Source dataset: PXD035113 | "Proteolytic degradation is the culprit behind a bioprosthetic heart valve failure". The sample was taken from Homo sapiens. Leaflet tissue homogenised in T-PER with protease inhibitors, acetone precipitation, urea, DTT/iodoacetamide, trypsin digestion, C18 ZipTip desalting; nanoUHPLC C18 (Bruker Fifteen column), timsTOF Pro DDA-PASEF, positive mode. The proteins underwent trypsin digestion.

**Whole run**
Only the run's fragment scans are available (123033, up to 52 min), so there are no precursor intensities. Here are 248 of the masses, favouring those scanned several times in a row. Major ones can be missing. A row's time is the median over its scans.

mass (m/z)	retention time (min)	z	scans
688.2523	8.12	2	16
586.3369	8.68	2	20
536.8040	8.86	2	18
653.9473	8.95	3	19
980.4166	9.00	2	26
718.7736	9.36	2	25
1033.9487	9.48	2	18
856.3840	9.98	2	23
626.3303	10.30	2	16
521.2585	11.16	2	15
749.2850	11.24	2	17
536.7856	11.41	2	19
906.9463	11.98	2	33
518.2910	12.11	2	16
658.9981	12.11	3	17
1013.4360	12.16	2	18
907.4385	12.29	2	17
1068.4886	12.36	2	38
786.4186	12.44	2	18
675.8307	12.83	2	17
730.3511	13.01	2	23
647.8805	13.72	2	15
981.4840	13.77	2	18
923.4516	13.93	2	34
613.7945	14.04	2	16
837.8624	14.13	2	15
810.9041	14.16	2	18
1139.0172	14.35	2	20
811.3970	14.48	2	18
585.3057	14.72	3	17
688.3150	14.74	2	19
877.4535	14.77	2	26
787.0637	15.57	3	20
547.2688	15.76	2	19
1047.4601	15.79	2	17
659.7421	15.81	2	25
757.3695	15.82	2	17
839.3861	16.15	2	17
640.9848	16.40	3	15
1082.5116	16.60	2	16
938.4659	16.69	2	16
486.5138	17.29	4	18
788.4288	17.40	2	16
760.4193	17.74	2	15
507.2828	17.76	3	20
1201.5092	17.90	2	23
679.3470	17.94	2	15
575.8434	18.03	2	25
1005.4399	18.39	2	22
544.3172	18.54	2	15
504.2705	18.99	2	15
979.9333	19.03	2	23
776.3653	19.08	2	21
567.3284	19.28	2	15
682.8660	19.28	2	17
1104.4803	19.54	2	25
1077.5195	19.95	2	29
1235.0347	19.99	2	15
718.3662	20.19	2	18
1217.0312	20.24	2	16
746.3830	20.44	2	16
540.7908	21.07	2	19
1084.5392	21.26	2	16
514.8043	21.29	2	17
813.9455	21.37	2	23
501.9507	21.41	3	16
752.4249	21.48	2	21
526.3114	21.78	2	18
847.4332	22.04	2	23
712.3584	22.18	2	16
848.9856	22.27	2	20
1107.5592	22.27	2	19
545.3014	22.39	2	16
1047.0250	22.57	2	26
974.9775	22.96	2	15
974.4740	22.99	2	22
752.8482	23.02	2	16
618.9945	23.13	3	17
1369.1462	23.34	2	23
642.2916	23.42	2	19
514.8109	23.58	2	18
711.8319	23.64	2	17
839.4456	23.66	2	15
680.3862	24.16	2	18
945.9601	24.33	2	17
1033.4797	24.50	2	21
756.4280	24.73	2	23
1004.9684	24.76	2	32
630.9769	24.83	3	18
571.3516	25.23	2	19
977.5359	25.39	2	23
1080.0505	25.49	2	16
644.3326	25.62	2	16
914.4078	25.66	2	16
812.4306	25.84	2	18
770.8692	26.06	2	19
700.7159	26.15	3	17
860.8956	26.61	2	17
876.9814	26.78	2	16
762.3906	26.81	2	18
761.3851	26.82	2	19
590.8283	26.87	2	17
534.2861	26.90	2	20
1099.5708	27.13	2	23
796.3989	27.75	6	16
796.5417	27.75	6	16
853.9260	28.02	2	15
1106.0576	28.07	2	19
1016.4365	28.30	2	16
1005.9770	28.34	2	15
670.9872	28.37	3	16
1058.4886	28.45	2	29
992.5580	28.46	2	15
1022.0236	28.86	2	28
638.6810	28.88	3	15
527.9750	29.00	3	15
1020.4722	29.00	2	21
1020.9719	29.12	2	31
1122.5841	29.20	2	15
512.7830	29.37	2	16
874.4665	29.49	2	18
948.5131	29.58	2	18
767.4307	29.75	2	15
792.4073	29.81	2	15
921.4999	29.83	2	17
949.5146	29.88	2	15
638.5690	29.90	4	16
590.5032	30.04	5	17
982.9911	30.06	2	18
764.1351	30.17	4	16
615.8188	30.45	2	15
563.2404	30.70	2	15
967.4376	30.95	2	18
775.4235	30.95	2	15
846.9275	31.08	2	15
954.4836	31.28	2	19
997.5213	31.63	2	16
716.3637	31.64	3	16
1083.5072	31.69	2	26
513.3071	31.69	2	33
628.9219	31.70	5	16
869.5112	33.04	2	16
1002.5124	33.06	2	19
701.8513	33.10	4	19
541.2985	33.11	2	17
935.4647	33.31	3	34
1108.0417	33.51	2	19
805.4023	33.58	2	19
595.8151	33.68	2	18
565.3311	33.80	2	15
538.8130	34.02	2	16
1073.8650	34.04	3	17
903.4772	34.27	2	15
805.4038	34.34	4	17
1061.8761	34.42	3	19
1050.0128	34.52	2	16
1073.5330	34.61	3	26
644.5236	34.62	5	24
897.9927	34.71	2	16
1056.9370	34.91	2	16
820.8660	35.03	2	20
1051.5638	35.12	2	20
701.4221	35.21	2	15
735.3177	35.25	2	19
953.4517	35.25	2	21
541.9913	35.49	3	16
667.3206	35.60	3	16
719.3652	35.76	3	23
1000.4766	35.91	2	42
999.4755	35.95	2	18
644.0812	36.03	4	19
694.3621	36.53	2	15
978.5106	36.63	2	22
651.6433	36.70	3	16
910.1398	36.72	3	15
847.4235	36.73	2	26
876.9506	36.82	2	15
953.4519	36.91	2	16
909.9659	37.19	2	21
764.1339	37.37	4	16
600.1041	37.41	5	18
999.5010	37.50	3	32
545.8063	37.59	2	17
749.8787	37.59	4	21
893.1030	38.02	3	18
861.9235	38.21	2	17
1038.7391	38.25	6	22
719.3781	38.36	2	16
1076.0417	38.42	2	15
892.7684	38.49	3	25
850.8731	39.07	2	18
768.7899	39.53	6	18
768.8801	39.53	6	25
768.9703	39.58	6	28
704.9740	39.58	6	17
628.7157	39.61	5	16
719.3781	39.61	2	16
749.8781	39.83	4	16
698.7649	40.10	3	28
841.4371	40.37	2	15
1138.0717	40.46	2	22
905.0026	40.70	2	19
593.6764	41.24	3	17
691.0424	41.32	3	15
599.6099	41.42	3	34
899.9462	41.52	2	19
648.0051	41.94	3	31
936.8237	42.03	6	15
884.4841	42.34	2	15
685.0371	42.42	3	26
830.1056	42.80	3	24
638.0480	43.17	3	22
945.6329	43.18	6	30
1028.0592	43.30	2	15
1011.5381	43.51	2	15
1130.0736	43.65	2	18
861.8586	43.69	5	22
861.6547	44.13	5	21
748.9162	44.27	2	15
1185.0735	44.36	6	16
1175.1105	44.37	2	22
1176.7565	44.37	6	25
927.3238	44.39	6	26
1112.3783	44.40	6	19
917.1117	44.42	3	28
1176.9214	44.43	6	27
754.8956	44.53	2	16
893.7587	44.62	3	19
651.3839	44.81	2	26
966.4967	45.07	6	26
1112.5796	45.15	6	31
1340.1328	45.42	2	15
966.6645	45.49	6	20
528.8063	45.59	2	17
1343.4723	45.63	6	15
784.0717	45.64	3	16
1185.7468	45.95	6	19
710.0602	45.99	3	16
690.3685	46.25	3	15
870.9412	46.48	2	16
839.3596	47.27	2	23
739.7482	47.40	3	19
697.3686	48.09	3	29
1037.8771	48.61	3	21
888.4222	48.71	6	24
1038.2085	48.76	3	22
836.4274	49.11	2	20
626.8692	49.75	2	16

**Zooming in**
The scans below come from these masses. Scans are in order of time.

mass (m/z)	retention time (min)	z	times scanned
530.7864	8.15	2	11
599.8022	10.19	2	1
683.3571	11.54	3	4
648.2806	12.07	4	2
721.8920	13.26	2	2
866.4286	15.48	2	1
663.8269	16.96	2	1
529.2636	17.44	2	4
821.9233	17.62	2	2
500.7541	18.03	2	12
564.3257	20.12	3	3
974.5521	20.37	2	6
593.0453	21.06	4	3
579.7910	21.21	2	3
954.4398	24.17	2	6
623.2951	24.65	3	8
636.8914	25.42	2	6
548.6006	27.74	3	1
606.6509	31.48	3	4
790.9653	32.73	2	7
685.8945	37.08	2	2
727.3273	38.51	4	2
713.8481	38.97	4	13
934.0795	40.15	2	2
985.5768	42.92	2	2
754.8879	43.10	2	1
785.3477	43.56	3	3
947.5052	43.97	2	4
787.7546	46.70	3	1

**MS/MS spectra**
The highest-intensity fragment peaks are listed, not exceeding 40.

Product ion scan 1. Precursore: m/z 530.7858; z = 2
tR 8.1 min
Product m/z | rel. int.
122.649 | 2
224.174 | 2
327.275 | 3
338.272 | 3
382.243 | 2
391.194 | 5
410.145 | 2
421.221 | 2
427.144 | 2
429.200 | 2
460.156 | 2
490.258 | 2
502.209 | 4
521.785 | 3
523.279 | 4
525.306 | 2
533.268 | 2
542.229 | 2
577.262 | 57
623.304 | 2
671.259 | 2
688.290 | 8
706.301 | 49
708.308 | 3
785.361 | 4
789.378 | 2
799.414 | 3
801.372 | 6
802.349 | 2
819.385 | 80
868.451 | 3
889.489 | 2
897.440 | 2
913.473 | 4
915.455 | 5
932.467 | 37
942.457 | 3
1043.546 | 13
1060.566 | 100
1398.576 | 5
Annotated peaks:
mz,ion
391.194,y_3+
577.262,y_5+
706.301,y_6+
819.385,y_7+
932.467,y_8+
799.414,b_7+
688.290,y_6-H2O+
801.372,y_7-H2O+
224.174,b_2-H2O+
327.275,a_3+
521.785,parent-H2O++
1060.566,parent+
429.200,int(LEGE)
Best candidate: KLLEGEESR (0.99)

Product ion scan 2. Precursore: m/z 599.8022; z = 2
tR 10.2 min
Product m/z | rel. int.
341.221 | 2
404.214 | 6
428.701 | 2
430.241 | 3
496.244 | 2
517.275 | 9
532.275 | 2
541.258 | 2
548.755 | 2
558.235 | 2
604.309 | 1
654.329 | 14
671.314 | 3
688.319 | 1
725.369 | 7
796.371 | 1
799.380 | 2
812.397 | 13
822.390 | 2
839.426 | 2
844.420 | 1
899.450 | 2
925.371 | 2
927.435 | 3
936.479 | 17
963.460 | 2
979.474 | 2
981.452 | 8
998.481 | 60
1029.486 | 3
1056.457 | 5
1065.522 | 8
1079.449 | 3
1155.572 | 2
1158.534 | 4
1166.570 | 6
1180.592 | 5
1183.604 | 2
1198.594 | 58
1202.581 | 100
Annotated peaks:
mz,ion
430.241,y_4+
517.275,y_5+
654.329,y_6+
725.369,y_7+
812.397,y_8+
998.481,y_9+
981.452,y_9-NH3+
1198.594,parent+
Best candidate: TVWSAHSGPTR (0.99)

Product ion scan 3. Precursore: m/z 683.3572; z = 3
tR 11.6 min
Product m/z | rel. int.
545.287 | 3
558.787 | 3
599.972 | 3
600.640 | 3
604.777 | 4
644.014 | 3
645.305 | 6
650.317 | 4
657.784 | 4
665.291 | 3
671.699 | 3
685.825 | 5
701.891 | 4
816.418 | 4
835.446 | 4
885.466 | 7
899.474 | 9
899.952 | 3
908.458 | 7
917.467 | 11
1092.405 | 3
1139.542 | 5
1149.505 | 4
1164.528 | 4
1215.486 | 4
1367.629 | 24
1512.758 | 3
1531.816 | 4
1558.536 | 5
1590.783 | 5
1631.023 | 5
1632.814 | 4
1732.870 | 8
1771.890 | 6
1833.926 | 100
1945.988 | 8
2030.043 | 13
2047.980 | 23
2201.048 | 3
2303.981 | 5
Annotated peaks:
mz,ion
899.474,y_8+
816.418,y_14++
1732.870,y_15+
1833.926,y_16+
917.467,y_16++
1512.758,y_13-H2O+
885.466,y_16-CH4SO++
908.458,y_16-H2O++
Best candidate: TITTTEIM(ox)NKPEETAKPK (0.60)

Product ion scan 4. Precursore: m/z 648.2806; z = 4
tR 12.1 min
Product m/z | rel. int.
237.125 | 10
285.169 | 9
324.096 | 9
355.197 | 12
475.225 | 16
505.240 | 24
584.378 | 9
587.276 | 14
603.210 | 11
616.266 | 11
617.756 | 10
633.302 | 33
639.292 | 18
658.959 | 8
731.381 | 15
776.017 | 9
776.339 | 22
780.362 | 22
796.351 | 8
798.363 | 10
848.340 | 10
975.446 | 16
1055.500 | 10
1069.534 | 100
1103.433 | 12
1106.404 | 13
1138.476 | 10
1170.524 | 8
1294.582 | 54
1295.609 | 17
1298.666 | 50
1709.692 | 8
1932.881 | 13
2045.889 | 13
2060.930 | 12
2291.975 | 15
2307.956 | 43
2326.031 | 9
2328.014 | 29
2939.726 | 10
Annotated peaks:
mz,ion
505.240,y_4+
633.302,y_5+
780.362,y_6+
1138.476,y_9+
798.363,y_13++
975.446,y_16++
2326.031,y_19+
776.017,y_19+++
616.266,y_5-NH3+
1932.881,y_16-NH3+
2060.930,y_17-H2O+
2307.956,y_19-H2O+
237.125,a_2+
355.197,int(PEK)
Best candidate: TYC(cam)SEPEKVDKDNEDFQESNR (0.90)

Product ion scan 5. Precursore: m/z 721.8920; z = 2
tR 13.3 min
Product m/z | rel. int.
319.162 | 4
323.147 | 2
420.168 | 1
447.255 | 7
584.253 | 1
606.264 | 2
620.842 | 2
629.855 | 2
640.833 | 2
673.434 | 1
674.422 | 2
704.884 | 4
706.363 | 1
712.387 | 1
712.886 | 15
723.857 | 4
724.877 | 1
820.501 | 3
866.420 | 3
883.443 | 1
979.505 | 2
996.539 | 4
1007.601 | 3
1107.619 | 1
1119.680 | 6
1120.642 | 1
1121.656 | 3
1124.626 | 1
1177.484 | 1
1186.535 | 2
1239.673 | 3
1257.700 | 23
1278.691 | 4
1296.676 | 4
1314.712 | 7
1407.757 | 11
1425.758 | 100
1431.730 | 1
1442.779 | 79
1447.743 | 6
Annotated peaks:
mz,ion
319.162,y_3+
447.255,y_4+
673.434,y_6+
820.501,y_7+
1120.642,y_10+
1257.700,y_11+
1314.712,y_12+
323.147,b_3+
883.443,b_8+
996.539,b_9+
1124.626,b_10+
1296.676,b_12+
1239.673,y_11-H2O+
620.842,y_11-NH3++
420.168,b_4-NH3+
606.264,b_6-NH3+
866.420,b_8-NH3+
979.505,b_9-NH3+
712.886,parent-H2O++
1442.779,parent+
Best candidate: QGHNSVFLIKGDK (0.99)

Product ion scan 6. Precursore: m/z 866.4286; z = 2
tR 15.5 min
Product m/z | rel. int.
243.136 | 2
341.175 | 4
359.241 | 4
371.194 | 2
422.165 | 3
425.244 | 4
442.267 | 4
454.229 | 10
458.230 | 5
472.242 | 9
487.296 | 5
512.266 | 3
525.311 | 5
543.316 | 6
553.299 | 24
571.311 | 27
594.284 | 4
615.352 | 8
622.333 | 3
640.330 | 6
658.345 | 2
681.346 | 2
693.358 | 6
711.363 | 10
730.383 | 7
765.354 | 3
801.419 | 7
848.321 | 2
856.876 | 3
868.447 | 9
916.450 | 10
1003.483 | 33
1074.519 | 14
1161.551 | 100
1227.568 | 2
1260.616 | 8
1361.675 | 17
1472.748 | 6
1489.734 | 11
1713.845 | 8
Annotated peaks:
mz,ion
359.241,y_3+
487.296,y_4+
615.352,y_5+
730.383,y_6+
801.419,y_7+
916.450,y_8+
1003.483,y_9+
1074.519,y_10+
1161.551,y_11+
1260.616,y_12+
1361.675,y_13+
681.346,y_13++
1489.734,y_14+
243.136,b_2+
371.194,b_3+
472.242,b_4+
571.311,b_5+
658.345,b_6+
454.229,b_4-H2O+
553.299,b_5-H2O+
640.330,b_6-H2O+
711.363,b_7-H2O+
1227.568,b_12-H2O+
543.316,a_5+
Best candidate: LEQTVSASDADQQALR (0.99)

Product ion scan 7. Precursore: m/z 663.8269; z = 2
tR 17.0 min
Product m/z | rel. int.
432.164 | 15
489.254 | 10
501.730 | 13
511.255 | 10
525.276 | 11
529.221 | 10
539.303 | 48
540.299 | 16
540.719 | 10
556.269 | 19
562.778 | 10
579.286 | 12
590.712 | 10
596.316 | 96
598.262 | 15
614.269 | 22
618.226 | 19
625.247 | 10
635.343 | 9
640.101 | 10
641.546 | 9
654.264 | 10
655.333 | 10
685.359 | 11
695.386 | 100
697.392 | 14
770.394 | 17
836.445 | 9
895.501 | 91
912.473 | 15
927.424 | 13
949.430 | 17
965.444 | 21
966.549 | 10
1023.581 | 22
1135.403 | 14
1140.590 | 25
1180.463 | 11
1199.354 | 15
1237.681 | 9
Annotated peaks:
mz,ion
539.303,y_5+
596.316,y_6+
695.386,y_7+
895.501,y_9+
966.549,y_10+
579.286,y_6-NH3+
614.269,b_7-H2O+
Best candidate: GMDGASIVGPP(ox)GPR (0.35)

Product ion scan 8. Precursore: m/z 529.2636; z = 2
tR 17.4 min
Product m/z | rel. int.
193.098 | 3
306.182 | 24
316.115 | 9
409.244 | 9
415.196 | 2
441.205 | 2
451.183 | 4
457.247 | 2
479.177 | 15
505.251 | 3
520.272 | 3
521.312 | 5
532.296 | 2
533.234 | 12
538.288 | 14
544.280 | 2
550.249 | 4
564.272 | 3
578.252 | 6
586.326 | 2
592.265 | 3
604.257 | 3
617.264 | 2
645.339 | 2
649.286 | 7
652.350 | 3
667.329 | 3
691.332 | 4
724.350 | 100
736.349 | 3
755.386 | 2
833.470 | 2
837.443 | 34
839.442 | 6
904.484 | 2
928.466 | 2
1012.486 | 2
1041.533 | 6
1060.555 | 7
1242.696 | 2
Annotated peaks: none made
Best candidate: no peptide assigned

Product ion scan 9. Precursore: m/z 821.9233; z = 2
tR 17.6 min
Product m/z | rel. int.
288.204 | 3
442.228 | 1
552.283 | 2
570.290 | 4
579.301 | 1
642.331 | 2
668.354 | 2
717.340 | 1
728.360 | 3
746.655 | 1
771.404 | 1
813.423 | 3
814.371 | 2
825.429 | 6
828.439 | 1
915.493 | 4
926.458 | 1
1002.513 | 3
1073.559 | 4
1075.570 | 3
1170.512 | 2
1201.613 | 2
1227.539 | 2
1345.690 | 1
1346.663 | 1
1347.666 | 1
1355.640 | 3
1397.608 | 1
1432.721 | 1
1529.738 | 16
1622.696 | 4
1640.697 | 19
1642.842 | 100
Annotated peaks:
mz,ion
288.204,y_2+
915.493,y_9+
1002.513,y_10+
1073.559,y_11+
1201.613,y_13+
1345.690,y_15+
1432.721,y_16+
1529.738,y_17+
442.228,b_5+
570.290,b_7+
728.360,b_9+
926.458,b_11+
1355.640,b_16+
552.283,b_7-H2O+
813.423,parent-NH3++
1642.842,parent+
Best candidate: LPSGSGAASPTGSAVDIR (0.99)

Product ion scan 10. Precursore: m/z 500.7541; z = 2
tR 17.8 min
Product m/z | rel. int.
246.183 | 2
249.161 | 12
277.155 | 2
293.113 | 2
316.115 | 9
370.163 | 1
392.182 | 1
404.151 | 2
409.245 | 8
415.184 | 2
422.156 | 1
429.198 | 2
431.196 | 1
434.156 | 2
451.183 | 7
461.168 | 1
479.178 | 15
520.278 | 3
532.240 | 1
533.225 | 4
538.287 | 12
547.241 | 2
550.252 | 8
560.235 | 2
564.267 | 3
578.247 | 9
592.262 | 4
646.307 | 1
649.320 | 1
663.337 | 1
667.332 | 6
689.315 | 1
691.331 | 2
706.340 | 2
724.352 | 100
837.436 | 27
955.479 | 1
Annotated peaks:
mz,ion
246.183,y_2+
409.245,y_3+
538.287,y_4+
667.332,y_5+
724.352,y_6+
837.436,y_7+
277.155,b_2+
592.262,b_5+
520.278,y_4-H2O+
649.320,y_5-H2O+
706.340,y_6-H2O+
249.161,a_2+
564.267,a_5+
293.113,int(EY)
316.115,int(GEE)
392.182,int(EYV)
422.156,int(EEY)
429.198,int(LGEE)
479.178,int(GEEY)
Best candidate: YLGEEYVK (0.99)

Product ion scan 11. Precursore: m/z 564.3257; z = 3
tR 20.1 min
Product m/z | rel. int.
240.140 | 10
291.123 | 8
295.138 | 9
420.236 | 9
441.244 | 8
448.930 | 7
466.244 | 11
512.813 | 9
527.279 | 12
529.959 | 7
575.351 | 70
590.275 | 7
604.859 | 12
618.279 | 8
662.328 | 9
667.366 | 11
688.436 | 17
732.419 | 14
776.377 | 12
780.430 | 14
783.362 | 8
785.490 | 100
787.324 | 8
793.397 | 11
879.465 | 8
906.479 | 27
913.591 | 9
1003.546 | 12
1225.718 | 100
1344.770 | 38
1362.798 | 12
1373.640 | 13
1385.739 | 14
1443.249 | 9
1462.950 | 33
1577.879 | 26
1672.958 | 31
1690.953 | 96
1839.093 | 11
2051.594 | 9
Annotated peaks:
mz,ion
575.351,y_5+
688.436,y_6+
785.490,y_7+
913.591,y_8+
1225.718,y_11+
1362.798,y_12+
732.419,y_13++
1577.879,y_14+
466.244,b_4+
906.479,b_8+
1003.546,b_9+
512.813,y_9-NH3++
604.859,y_11-NH3++
1344.770,y_12-H2O+
780.430,y_14-H2O++
1690.953,parent+
441.244,int(PSQK)
Best candidate: INTHPSQKPLSITVR (0.99)

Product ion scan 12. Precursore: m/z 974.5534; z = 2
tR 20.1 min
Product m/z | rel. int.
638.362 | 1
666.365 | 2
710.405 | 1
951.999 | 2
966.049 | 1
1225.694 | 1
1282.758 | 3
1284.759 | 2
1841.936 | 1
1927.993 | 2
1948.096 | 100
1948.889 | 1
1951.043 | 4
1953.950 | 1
Annotated peaks:
mz,ion
1282.758,y_11+
710.405,y_12++
666.365,b_6+
638.362,a_6+
966.049,parent-NH3++
1948.096,parent+
Best candidate: LSINTHPSQK(cam)PLSITVR (0.35)

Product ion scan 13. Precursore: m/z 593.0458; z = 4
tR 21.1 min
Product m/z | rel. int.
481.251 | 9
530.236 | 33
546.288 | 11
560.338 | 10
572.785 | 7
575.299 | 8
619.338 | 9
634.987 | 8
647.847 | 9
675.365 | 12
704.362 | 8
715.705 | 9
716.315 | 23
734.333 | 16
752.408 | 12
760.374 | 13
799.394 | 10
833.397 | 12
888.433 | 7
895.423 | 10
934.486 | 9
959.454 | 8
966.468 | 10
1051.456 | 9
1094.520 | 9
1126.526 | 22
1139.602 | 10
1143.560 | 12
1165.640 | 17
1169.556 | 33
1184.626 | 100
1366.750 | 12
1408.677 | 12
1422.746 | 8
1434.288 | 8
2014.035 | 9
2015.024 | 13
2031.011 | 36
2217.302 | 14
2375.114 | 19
Annotated peaks:
mz,ion
560.338,y_5+
1165.640,y_10+
647.847,y_11++
734.333,b_7+
833.397,b_8+
760.374,y_13-NH3++
716.315,b_7-H2O+
Best candidate: AHYGGFTVQNEAN(deam)KYQISVNK (0.55); AHYGGFTVQNEANKYQ(deam)ISVNK (0.15); AHYGGFTVQNEANKYQISVN(deam)K (0.05)
Positional isomers that this scan does not fully resolve.

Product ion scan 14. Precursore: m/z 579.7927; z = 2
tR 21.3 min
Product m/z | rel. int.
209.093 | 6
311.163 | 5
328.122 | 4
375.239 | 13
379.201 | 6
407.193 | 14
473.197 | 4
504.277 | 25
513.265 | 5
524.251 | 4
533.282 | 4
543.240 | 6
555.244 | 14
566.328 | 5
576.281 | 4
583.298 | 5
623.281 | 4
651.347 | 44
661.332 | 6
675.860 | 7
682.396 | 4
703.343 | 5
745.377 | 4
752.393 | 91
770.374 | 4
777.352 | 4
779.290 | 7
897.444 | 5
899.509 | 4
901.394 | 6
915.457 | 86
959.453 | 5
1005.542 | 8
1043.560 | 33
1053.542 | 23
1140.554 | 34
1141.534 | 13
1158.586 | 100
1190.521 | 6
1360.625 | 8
Annotated peaks:
mz,ion
375.239,y_3+
504.277,y_4+
651.347,y_5+
752.393,y_6+
915.457,y_7+
1043.560,y_8+
407.193,b_3+
897.444,b_7+
379.201,a_3+
1158.586,parent+
Best candidate: DKYTFELSR (0.99)

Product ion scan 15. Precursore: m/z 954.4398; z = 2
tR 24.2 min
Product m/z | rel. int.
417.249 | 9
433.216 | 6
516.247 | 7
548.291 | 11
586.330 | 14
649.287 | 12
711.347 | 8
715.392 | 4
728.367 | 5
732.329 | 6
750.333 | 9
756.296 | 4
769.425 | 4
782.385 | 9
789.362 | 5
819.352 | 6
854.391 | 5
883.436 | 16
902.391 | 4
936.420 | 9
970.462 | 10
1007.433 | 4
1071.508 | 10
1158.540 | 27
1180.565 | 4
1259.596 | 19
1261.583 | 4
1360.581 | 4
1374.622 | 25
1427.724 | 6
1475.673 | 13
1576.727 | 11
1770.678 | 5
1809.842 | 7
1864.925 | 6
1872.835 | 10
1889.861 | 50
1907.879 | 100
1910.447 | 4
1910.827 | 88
Annotated peaks:
mz,ion
417.249,y_3+
548.291,y_4+
711.347,y_5+
782.385,y_6+
883.436,y_7+
970.462,y_8+
1071.508,y_9+
1158.540,y_10+
1259.596,y_11+
1374.622,y_12+
1475.673,y_13+
1576.727,y_14+
854.391,y_15++
433.216,b_4+
649.287,b_6+
750.333,b_7+
1360.581,b_13+
516.247,b_5-H2O+
732.329,b_7-H2O+
819.352,b_8-H2O+
1007.433,b_10-H2O+
1907.879,parent+
Best candidate: VTMTTDTSTSTAYMELR (0.99)

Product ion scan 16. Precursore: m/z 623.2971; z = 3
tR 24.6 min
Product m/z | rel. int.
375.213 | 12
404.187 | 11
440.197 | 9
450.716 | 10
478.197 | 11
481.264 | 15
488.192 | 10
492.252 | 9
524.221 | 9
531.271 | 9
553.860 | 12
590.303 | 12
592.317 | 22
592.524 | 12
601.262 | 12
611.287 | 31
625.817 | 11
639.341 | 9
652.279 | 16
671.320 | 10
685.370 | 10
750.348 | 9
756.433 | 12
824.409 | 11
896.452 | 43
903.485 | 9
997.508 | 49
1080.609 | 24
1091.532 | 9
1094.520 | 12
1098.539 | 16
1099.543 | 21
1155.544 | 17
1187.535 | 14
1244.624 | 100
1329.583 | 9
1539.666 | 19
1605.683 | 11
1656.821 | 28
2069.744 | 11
Annotated peaks:
mz,ion
896.452,y_8+
997.508,y_9+
1098.539,y_10+
601.262,b_11++
404.187,b_3-NH3+
478.197,b_8-NH3++
1605.683,b_14-NH3+
1099.543,y_10+ 13C
Best candidate: YKEDFSTTGTAYFE(-h2o)VK (0.20); YKEDFSTTGT(-h2o)AYFEVK (0.15)
Positional isomers that this scan does not fully resolve.

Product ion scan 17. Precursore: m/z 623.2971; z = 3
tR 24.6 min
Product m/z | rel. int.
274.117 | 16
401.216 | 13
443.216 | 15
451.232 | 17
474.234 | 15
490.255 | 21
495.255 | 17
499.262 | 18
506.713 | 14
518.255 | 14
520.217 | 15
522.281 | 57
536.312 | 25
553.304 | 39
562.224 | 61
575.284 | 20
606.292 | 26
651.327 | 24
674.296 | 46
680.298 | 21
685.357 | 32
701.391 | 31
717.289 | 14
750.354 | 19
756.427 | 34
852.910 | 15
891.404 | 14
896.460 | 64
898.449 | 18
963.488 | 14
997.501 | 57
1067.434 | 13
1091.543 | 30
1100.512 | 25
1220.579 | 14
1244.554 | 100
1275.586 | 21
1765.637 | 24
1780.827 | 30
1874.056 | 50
Annotated peaks:
mz,ion
685.357,y_5+
896.460,y_8+
997.501,y_9+
852.910,y_15++
506.713,b_9-NH3++
Best candidate: YKEDFSTTGT(-h2o)AYFEVK (0.35)

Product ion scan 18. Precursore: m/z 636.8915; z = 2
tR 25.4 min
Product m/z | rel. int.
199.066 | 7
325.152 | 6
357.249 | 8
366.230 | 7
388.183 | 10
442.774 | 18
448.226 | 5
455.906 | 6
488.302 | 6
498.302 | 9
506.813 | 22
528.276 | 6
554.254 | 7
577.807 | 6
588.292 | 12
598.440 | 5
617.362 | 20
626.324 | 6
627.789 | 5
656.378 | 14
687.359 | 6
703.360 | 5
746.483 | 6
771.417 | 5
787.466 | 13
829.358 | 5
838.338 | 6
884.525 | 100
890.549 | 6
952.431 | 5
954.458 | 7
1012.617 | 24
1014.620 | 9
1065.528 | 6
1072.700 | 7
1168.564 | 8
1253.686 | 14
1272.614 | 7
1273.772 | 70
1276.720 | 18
Annotated peaks:
mz,ion
357.249,y_3+
617.362,y_5+
787.466,y_7+
884.525,y_8+
442.774,y_8++
1012.617,y_9+
506.813,y_9++
498.302,y_9-NH3++
Best candidate: FLKPGIPYPIK (0.99)

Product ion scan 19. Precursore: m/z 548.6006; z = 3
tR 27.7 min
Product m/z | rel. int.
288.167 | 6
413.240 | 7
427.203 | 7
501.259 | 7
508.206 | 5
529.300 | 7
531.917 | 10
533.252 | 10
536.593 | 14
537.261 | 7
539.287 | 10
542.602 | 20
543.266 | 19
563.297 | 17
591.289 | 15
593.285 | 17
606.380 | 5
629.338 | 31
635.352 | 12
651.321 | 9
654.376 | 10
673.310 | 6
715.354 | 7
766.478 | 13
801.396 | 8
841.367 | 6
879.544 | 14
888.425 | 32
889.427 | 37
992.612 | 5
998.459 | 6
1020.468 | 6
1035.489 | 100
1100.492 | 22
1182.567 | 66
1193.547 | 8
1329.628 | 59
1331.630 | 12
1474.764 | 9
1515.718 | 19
Annotated peaks:
mz,ion
629.338,y_4+
801.396,y_6+
888.425,y_7+
1035.489,y_8+
1182.567,y_9+
1329.628,y_10+
1515.718,y_12+
591.289,b_5-H2O+
542.602,parent-H2O+++
Best candidate: QSVFFFSGDKYYR (0.99)

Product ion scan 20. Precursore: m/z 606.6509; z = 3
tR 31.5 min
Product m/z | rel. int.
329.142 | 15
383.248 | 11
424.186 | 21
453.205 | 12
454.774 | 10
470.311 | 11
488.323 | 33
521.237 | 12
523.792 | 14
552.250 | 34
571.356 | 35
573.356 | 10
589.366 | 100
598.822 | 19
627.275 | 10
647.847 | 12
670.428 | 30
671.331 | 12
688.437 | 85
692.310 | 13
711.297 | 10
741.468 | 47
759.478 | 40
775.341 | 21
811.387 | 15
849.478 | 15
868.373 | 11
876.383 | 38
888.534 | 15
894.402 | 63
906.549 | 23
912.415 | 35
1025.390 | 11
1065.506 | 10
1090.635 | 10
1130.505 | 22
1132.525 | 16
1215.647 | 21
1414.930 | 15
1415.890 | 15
Annotated peaks:
mz,ion
488.323,y_4+
589.366,y_5+
688.437,y_6+
759.478,y_7+
906.549,y_8+
1090.635,y_10+
627.275,b_6+
912.415,b_9+
1130.505,b_11+
470.311,y_4-H2O+
571.356,y_5-H2O+
670.428,y_6-H2O+
741.468,y_7-H2O+
888.534,y_8-H2O+
424.186,b_4-H2O+
552.250,b_5-H2O+
711.297,b_7-NH3+
894.402,b_9-H2O+
Best candidate: QEPSQGTTT(-h2o)FAVTSILR (0.20); QEPSQGTT(-h2o)TFAVTSILR (0.20)
Positional isomers that this scan does not fully resolve.

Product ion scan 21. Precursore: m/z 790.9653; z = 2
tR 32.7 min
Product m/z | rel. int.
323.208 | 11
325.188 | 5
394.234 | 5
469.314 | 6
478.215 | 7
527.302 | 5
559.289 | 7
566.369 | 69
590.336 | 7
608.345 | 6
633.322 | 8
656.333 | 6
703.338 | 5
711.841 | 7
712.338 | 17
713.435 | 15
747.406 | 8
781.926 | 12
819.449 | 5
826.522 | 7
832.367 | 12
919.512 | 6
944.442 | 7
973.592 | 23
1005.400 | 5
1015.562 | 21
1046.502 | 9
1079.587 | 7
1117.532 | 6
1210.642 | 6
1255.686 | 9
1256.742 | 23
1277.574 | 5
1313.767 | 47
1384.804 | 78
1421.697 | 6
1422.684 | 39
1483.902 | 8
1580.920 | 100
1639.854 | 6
Annotated peaks:
mz,ion
608.345,y_5+
713.435,b_6+
826.522,b_7+
973.592,b_8+
590.336,y_5-H2O+
1580.920,parent+
Best candidate: SSLRIRLFNFSLK (0.90)

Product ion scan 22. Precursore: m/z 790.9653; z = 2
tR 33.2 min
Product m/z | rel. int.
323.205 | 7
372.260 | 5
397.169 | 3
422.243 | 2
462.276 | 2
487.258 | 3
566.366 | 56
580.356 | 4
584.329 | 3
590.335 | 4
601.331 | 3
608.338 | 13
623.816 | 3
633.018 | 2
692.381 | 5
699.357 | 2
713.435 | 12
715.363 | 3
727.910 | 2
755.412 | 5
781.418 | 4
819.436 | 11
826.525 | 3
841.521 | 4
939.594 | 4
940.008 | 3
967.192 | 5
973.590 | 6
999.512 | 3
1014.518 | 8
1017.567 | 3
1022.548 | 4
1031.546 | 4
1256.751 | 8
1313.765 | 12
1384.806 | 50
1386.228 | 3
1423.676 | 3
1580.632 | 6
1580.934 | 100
Same precursor as scan 21 and at about the same time. Shared peaks include that scan's b_6+, b_7+, b_8+ and y_5+.
Annotated peaks:
mz,ion
608.338,y_5+
755.412,y_6+
713.435,b_6+
826.525,b_7+
973.590,b_8+
590.335,y_5-H2O+
Best candidate: SSLRIRLFNFSLK (0.90)

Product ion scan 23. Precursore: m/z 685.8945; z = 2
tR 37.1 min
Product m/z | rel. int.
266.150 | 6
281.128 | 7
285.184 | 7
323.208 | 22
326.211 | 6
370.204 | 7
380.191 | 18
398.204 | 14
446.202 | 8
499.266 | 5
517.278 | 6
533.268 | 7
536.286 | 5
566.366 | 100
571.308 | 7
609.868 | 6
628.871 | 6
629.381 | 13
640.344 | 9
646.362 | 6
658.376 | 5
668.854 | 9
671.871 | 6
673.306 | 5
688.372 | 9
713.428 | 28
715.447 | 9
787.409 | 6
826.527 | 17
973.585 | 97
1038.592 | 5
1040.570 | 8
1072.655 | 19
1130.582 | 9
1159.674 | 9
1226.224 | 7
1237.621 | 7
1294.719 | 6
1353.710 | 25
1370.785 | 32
Annotated peaks:
mz,ion
566.366,y_5+
713.428,y_6+
826.527,y_7+
973.585,y_8+
1072.655,y_9+
1159.674,y_10+
628.871,y_11++
398.204,b_5+
281.128,b_4-H2O+
380.191,b_5-H2O+
640.344,b_7-H2O+
787.409,b_8-H2O+
1370.785,parent+
323.208,int(PPK)
Best candidate: GGPSVFLFPPKPK (0.99)

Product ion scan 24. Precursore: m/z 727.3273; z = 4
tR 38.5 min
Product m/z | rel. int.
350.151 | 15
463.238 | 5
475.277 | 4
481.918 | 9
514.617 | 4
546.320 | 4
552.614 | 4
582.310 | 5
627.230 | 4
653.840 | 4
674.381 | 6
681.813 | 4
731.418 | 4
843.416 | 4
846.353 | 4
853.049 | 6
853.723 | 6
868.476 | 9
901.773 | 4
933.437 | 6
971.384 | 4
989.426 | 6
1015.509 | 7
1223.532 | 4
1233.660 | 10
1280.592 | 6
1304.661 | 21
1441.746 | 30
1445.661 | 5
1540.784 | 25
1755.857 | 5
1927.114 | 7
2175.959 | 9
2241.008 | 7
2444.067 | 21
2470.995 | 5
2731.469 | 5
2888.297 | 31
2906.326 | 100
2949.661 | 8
Annotated peaks:
mz,ion
546.320,y_5+
674.381,y_6+
731.418,y_7+
868.476,y_8+
1233.660,y_11+
1304.661,y_12+
1441.746,y_13+
1540.784,y_14+
552.614,y_15+++
2444.067,y_22+
853.049,y_23+++
350.151,b_2+
463.238,b_3+
Best candidate: WYLFGM(ox)GNEVDVHAAFFHGQALTNK plus a calcium ion in place of two protons (+37.947 Da), site not determined (0.40)

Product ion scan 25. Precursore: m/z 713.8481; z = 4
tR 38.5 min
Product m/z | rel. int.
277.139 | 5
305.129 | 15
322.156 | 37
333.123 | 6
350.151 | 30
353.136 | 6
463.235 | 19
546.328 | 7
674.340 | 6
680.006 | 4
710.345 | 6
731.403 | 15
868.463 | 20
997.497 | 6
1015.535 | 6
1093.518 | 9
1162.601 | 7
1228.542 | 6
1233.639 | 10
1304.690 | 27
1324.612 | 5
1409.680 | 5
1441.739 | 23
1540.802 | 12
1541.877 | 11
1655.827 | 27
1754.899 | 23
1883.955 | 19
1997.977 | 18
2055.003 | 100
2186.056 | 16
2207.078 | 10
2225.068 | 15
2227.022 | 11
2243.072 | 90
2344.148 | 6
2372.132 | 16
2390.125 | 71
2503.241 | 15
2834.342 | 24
Annotated peaks:
mz,ion
546.328,y_5+
731.403,y_7+
868.463,y_8+
1015.535,y_9+
1162.601,y_10+
1233.639,y_11+
1304.690,y_12+
1441.739,y_13+
1540.802,y_14+
1655.827,y_15+
1754.899,y_16+
1883.955,y_17+
1997.977,y_18+
2055.003,y_19+
2186.056,y_20+
1093.518,y_20++
2243.072,y_21+
2390.125,y_22+
2503.241,y_23+
350.151,b_2+
463.235,b_3+
2225.068,y_21-H2O+
2372.132,y_22-H2O+
322.156,a_2+
Best candidate: WYLFGMGNEVDVHAAFFHGQALTNK (0.99)

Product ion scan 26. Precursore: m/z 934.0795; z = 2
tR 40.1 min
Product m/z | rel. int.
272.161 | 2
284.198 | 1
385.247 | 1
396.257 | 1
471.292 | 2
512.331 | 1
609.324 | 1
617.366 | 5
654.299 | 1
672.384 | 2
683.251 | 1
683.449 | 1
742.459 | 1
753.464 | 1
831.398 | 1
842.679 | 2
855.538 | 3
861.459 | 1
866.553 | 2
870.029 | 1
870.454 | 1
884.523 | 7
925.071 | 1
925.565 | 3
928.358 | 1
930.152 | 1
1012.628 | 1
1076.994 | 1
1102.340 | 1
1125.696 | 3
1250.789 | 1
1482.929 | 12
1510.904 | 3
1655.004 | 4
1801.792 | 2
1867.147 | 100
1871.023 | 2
Against scan 18, the neutral mass is about 594.38 Da heavier. The peaks in common include that scan's y_5+, y_8+ and y_9+.
Annotated peaks:
mz,ion
617.366,y_5+
884.523,y_8+
1012.628,y_9+
1125.696,y_10+
1482.929,y_13+
1655.004,y_15+
284.198,b_3+
385.247,b_4+
742.459,b_7+
855.538,b_8+
1250.789,b_12+
1510.904,b_14+
925.071,parent-H2O++
925.565,parent-NH3++
1867.147,parent+
272.161,int(VAT)
Best candidate: LVATPLFLKPGIPYPIK (0.99)

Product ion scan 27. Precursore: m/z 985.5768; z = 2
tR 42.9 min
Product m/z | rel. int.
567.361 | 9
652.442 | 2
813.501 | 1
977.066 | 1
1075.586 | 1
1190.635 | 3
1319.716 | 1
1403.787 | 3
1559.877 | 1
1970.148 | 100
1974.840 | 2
Annotated peaks:
mz,ion
567.361,y_5+
813.501,y_7+
1075.586,y_9+
1190.635,y_10+
1559.877,y_13+
652.442,b_6+
1403.787,b_12+
977.066,parent-NH3++
1970.148,parent+
Best candidate: LALLQLKDFDFVPPVVR (0.90)

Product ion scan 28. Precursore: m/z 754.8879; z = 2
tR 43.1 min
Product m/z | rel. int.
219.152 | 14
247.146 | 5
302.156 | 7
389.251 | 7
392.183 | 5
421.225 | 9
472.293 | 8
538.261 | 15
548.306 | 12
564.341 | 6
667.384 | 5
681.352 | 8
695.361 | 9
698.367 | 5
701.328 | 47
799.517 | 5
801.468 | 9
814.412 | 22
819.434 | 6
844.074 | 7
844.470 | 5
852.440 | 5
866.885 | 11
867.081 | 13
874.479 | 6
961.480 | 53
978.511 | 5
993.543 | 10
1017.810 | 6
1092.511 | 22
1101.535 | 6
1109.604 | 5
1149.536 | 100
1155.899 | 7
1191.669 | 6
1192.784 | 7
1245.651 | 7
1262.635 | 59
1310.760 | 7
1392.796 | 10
Annotated peaks:
mz,ion
538.261,y_4+
701.328,y_5+
814.412,y_6+
961.480,y_7+
1092.511,y_8+
1149.536,y_9+
1262.635,y_10+
247.146,b_2+
695.361,b_6+
219.152,a_2+
302.156,int(LGM)
Best candidate: VFLGMFLYEYAR (0.99)

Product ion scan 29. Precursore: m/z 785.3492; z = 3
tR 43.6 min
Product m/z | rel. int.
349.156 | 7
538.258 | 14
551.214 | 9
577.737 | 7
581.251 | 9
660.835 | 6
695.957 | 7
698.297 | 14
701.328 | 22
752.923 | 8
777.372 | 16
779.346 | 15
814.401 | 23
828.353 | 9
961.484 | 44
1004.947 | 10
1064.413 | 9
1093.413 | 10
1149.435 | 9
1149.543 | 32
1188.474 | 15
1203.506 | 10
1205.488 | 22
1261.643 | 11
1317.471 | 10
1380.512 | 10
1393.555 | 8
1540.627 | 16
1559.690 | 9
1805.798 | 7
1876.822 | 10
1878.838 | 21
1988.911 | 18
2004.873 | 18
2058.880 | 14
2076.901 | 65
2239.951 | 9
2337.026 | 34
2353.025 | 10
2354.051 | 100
Annotated peaks:
mz,ion
538.258,y_4+
701.328,y_5+
814.401,y_6+
961.484,y_7+
1805.798,y_14+
1876.822,y_15+
2076.901,y_17+
2239.951,y_18+
349.156,b_3+
1393.555,b_12+
1540.627,b_13+
1988.911,y_16-NH3+
2058.880,y_17-H2O+
779.346,parent-H2O+++
Best candidate: NYAEAKDVFLGM(ox)FLYEYAR + a calcium ion in place of two protons (+37.947 Da) (site open) (0.40)

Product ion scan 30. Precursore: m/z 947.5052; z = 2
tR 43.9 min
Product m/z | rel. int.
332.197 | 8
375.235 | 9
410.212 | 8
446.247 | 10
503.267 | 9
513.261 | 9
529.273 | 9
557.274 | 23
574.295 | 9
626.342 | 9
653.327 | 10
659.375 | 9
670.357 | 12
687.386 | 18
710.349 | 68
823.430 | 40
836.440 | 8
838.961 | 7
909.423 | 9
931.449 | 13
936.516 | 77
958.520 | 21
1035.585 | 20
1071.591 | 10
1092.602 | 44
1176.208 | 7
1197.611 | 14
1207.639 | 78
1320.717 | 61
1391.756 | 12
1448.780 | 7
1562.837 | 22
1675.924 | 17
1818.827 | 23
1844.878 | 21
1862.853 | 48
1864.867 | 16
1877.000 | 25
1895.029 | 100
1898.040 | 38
Annotated peaks:
mz,ion
375.235,y_3+
653.327,y_5+
710.349,y_6+
823.430,y_7+
936.516,y_8+
1035.585,y_9+
1092.602,y_10+
1207.639,y_11+
1320.717,y_12+
1391.756,y_13+
1448.780,y_14+
1562.837,y_15+
1675.924,y_16+
332.197,b_3+
446.247,b_4+
503.267,b_5+
574.295,b_6+
687.386,b_7+
1071.591,b_11+
557.274,b_6-NH3+
670.357,b_7-NH3+
Best candidate: AFLNGALDGVILGDYLSR (0.99)

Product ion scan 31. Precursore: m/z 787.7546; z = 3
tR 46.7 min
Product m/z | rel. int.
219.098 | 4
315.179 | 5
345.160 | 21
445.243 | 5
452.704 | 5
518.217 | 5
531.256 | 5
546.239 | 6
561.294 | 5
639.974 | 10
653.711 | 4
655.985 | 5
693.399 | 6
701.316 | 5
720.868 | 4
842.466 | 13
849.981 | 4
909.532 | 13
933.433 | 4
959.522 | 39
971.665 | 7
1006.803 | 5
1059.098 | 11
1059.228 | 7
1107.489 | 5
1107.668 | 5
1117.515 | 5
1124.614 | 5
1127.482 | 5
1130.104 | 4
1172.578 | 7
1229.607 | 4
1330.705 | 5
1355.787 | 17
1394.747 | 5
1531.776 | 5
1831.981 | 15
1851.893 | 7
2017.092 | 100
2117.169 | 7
Annotated peaks:
mz,ion
909.532,y_7+
1107.668,y_9+
1355.787,y_11+
842.466,y_15++
959.522,y_17++
2017.092,y_18+
345.160,b_3+
531.256,b_5+
Best candidate: NMVVSFGDGVTFVVVLHQVWK (0.90)

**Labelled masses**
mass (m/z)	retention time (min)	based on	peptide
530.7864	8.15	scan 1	KLLEGEESR
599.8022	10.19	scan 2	TVWSAHSGPTR
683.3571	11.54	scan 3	TITTTEIM(ox)NKPEETAKPK (uncertain)
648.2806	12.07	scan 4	TYC(cam)SEPEKVDKDNEDFQESNR
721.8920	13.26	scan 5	QGHNSVFLIKGDK
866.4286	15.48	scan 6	LEQTVSASDADQQALR
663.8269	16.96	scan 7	GMDGASIVGPP(ox)GPR (only a guess)
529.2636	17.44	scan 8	not assigned
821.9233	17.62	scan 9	LPSGSGAASPTGSAVDIR
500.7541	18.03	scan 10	YLGEEYVK
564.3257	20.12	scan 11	INTHPSQKPLSITVR
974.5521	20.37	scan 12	LSINTHPSQK(cam)PLSITVR (only a guess)
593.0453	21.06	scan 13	AHYGGFTVQNEAN(deam)KYQISVNK (uncertain)
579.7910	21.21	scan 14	DKYTFELSR
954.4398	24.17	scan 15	VTMTTDTSTSTAYMELR
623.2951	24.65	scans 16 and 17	YKEDFSTTGT(-h2o)AYFEVK (only a guess)
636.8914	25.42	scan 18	FLKPGIPYPIK
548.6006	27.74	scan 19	QSVFFFSGDKYYR
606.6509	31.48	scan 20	QEPSQGTTT(-h2o)FAVTSILR (only a guess)
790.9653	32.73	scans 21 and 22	SSLRIRLFNFSLK
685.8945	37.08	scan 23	GGPSVFLFPPKPK
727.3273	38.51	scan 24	WYLFGM(ox)GNEVDVHAAFFHGQALTNK, carrying a calcium ion in place of two protons (+37.947 Da) at an undetermined site (only a guess)
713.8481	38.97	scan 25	WYLFGMGNEVDVHAAFFHGQALTNK
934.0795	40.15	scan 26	LVATPLFLKPGIPYPIK
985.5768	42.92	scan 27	LALLQLKDFDFVPPVVR
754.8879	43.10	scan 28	VFLGMFLYEYAR
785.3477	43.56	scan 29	NYAEAKDVFLGM(ox)FLYEYAR with a calcium ion in place of two protons (+37.947 Da); the site is not settled (only a guess)
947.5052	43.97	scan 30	AFLNGALDGVILGDYLSR
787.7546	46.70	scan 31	NMVVSFGDGVTFVVVLHQVWK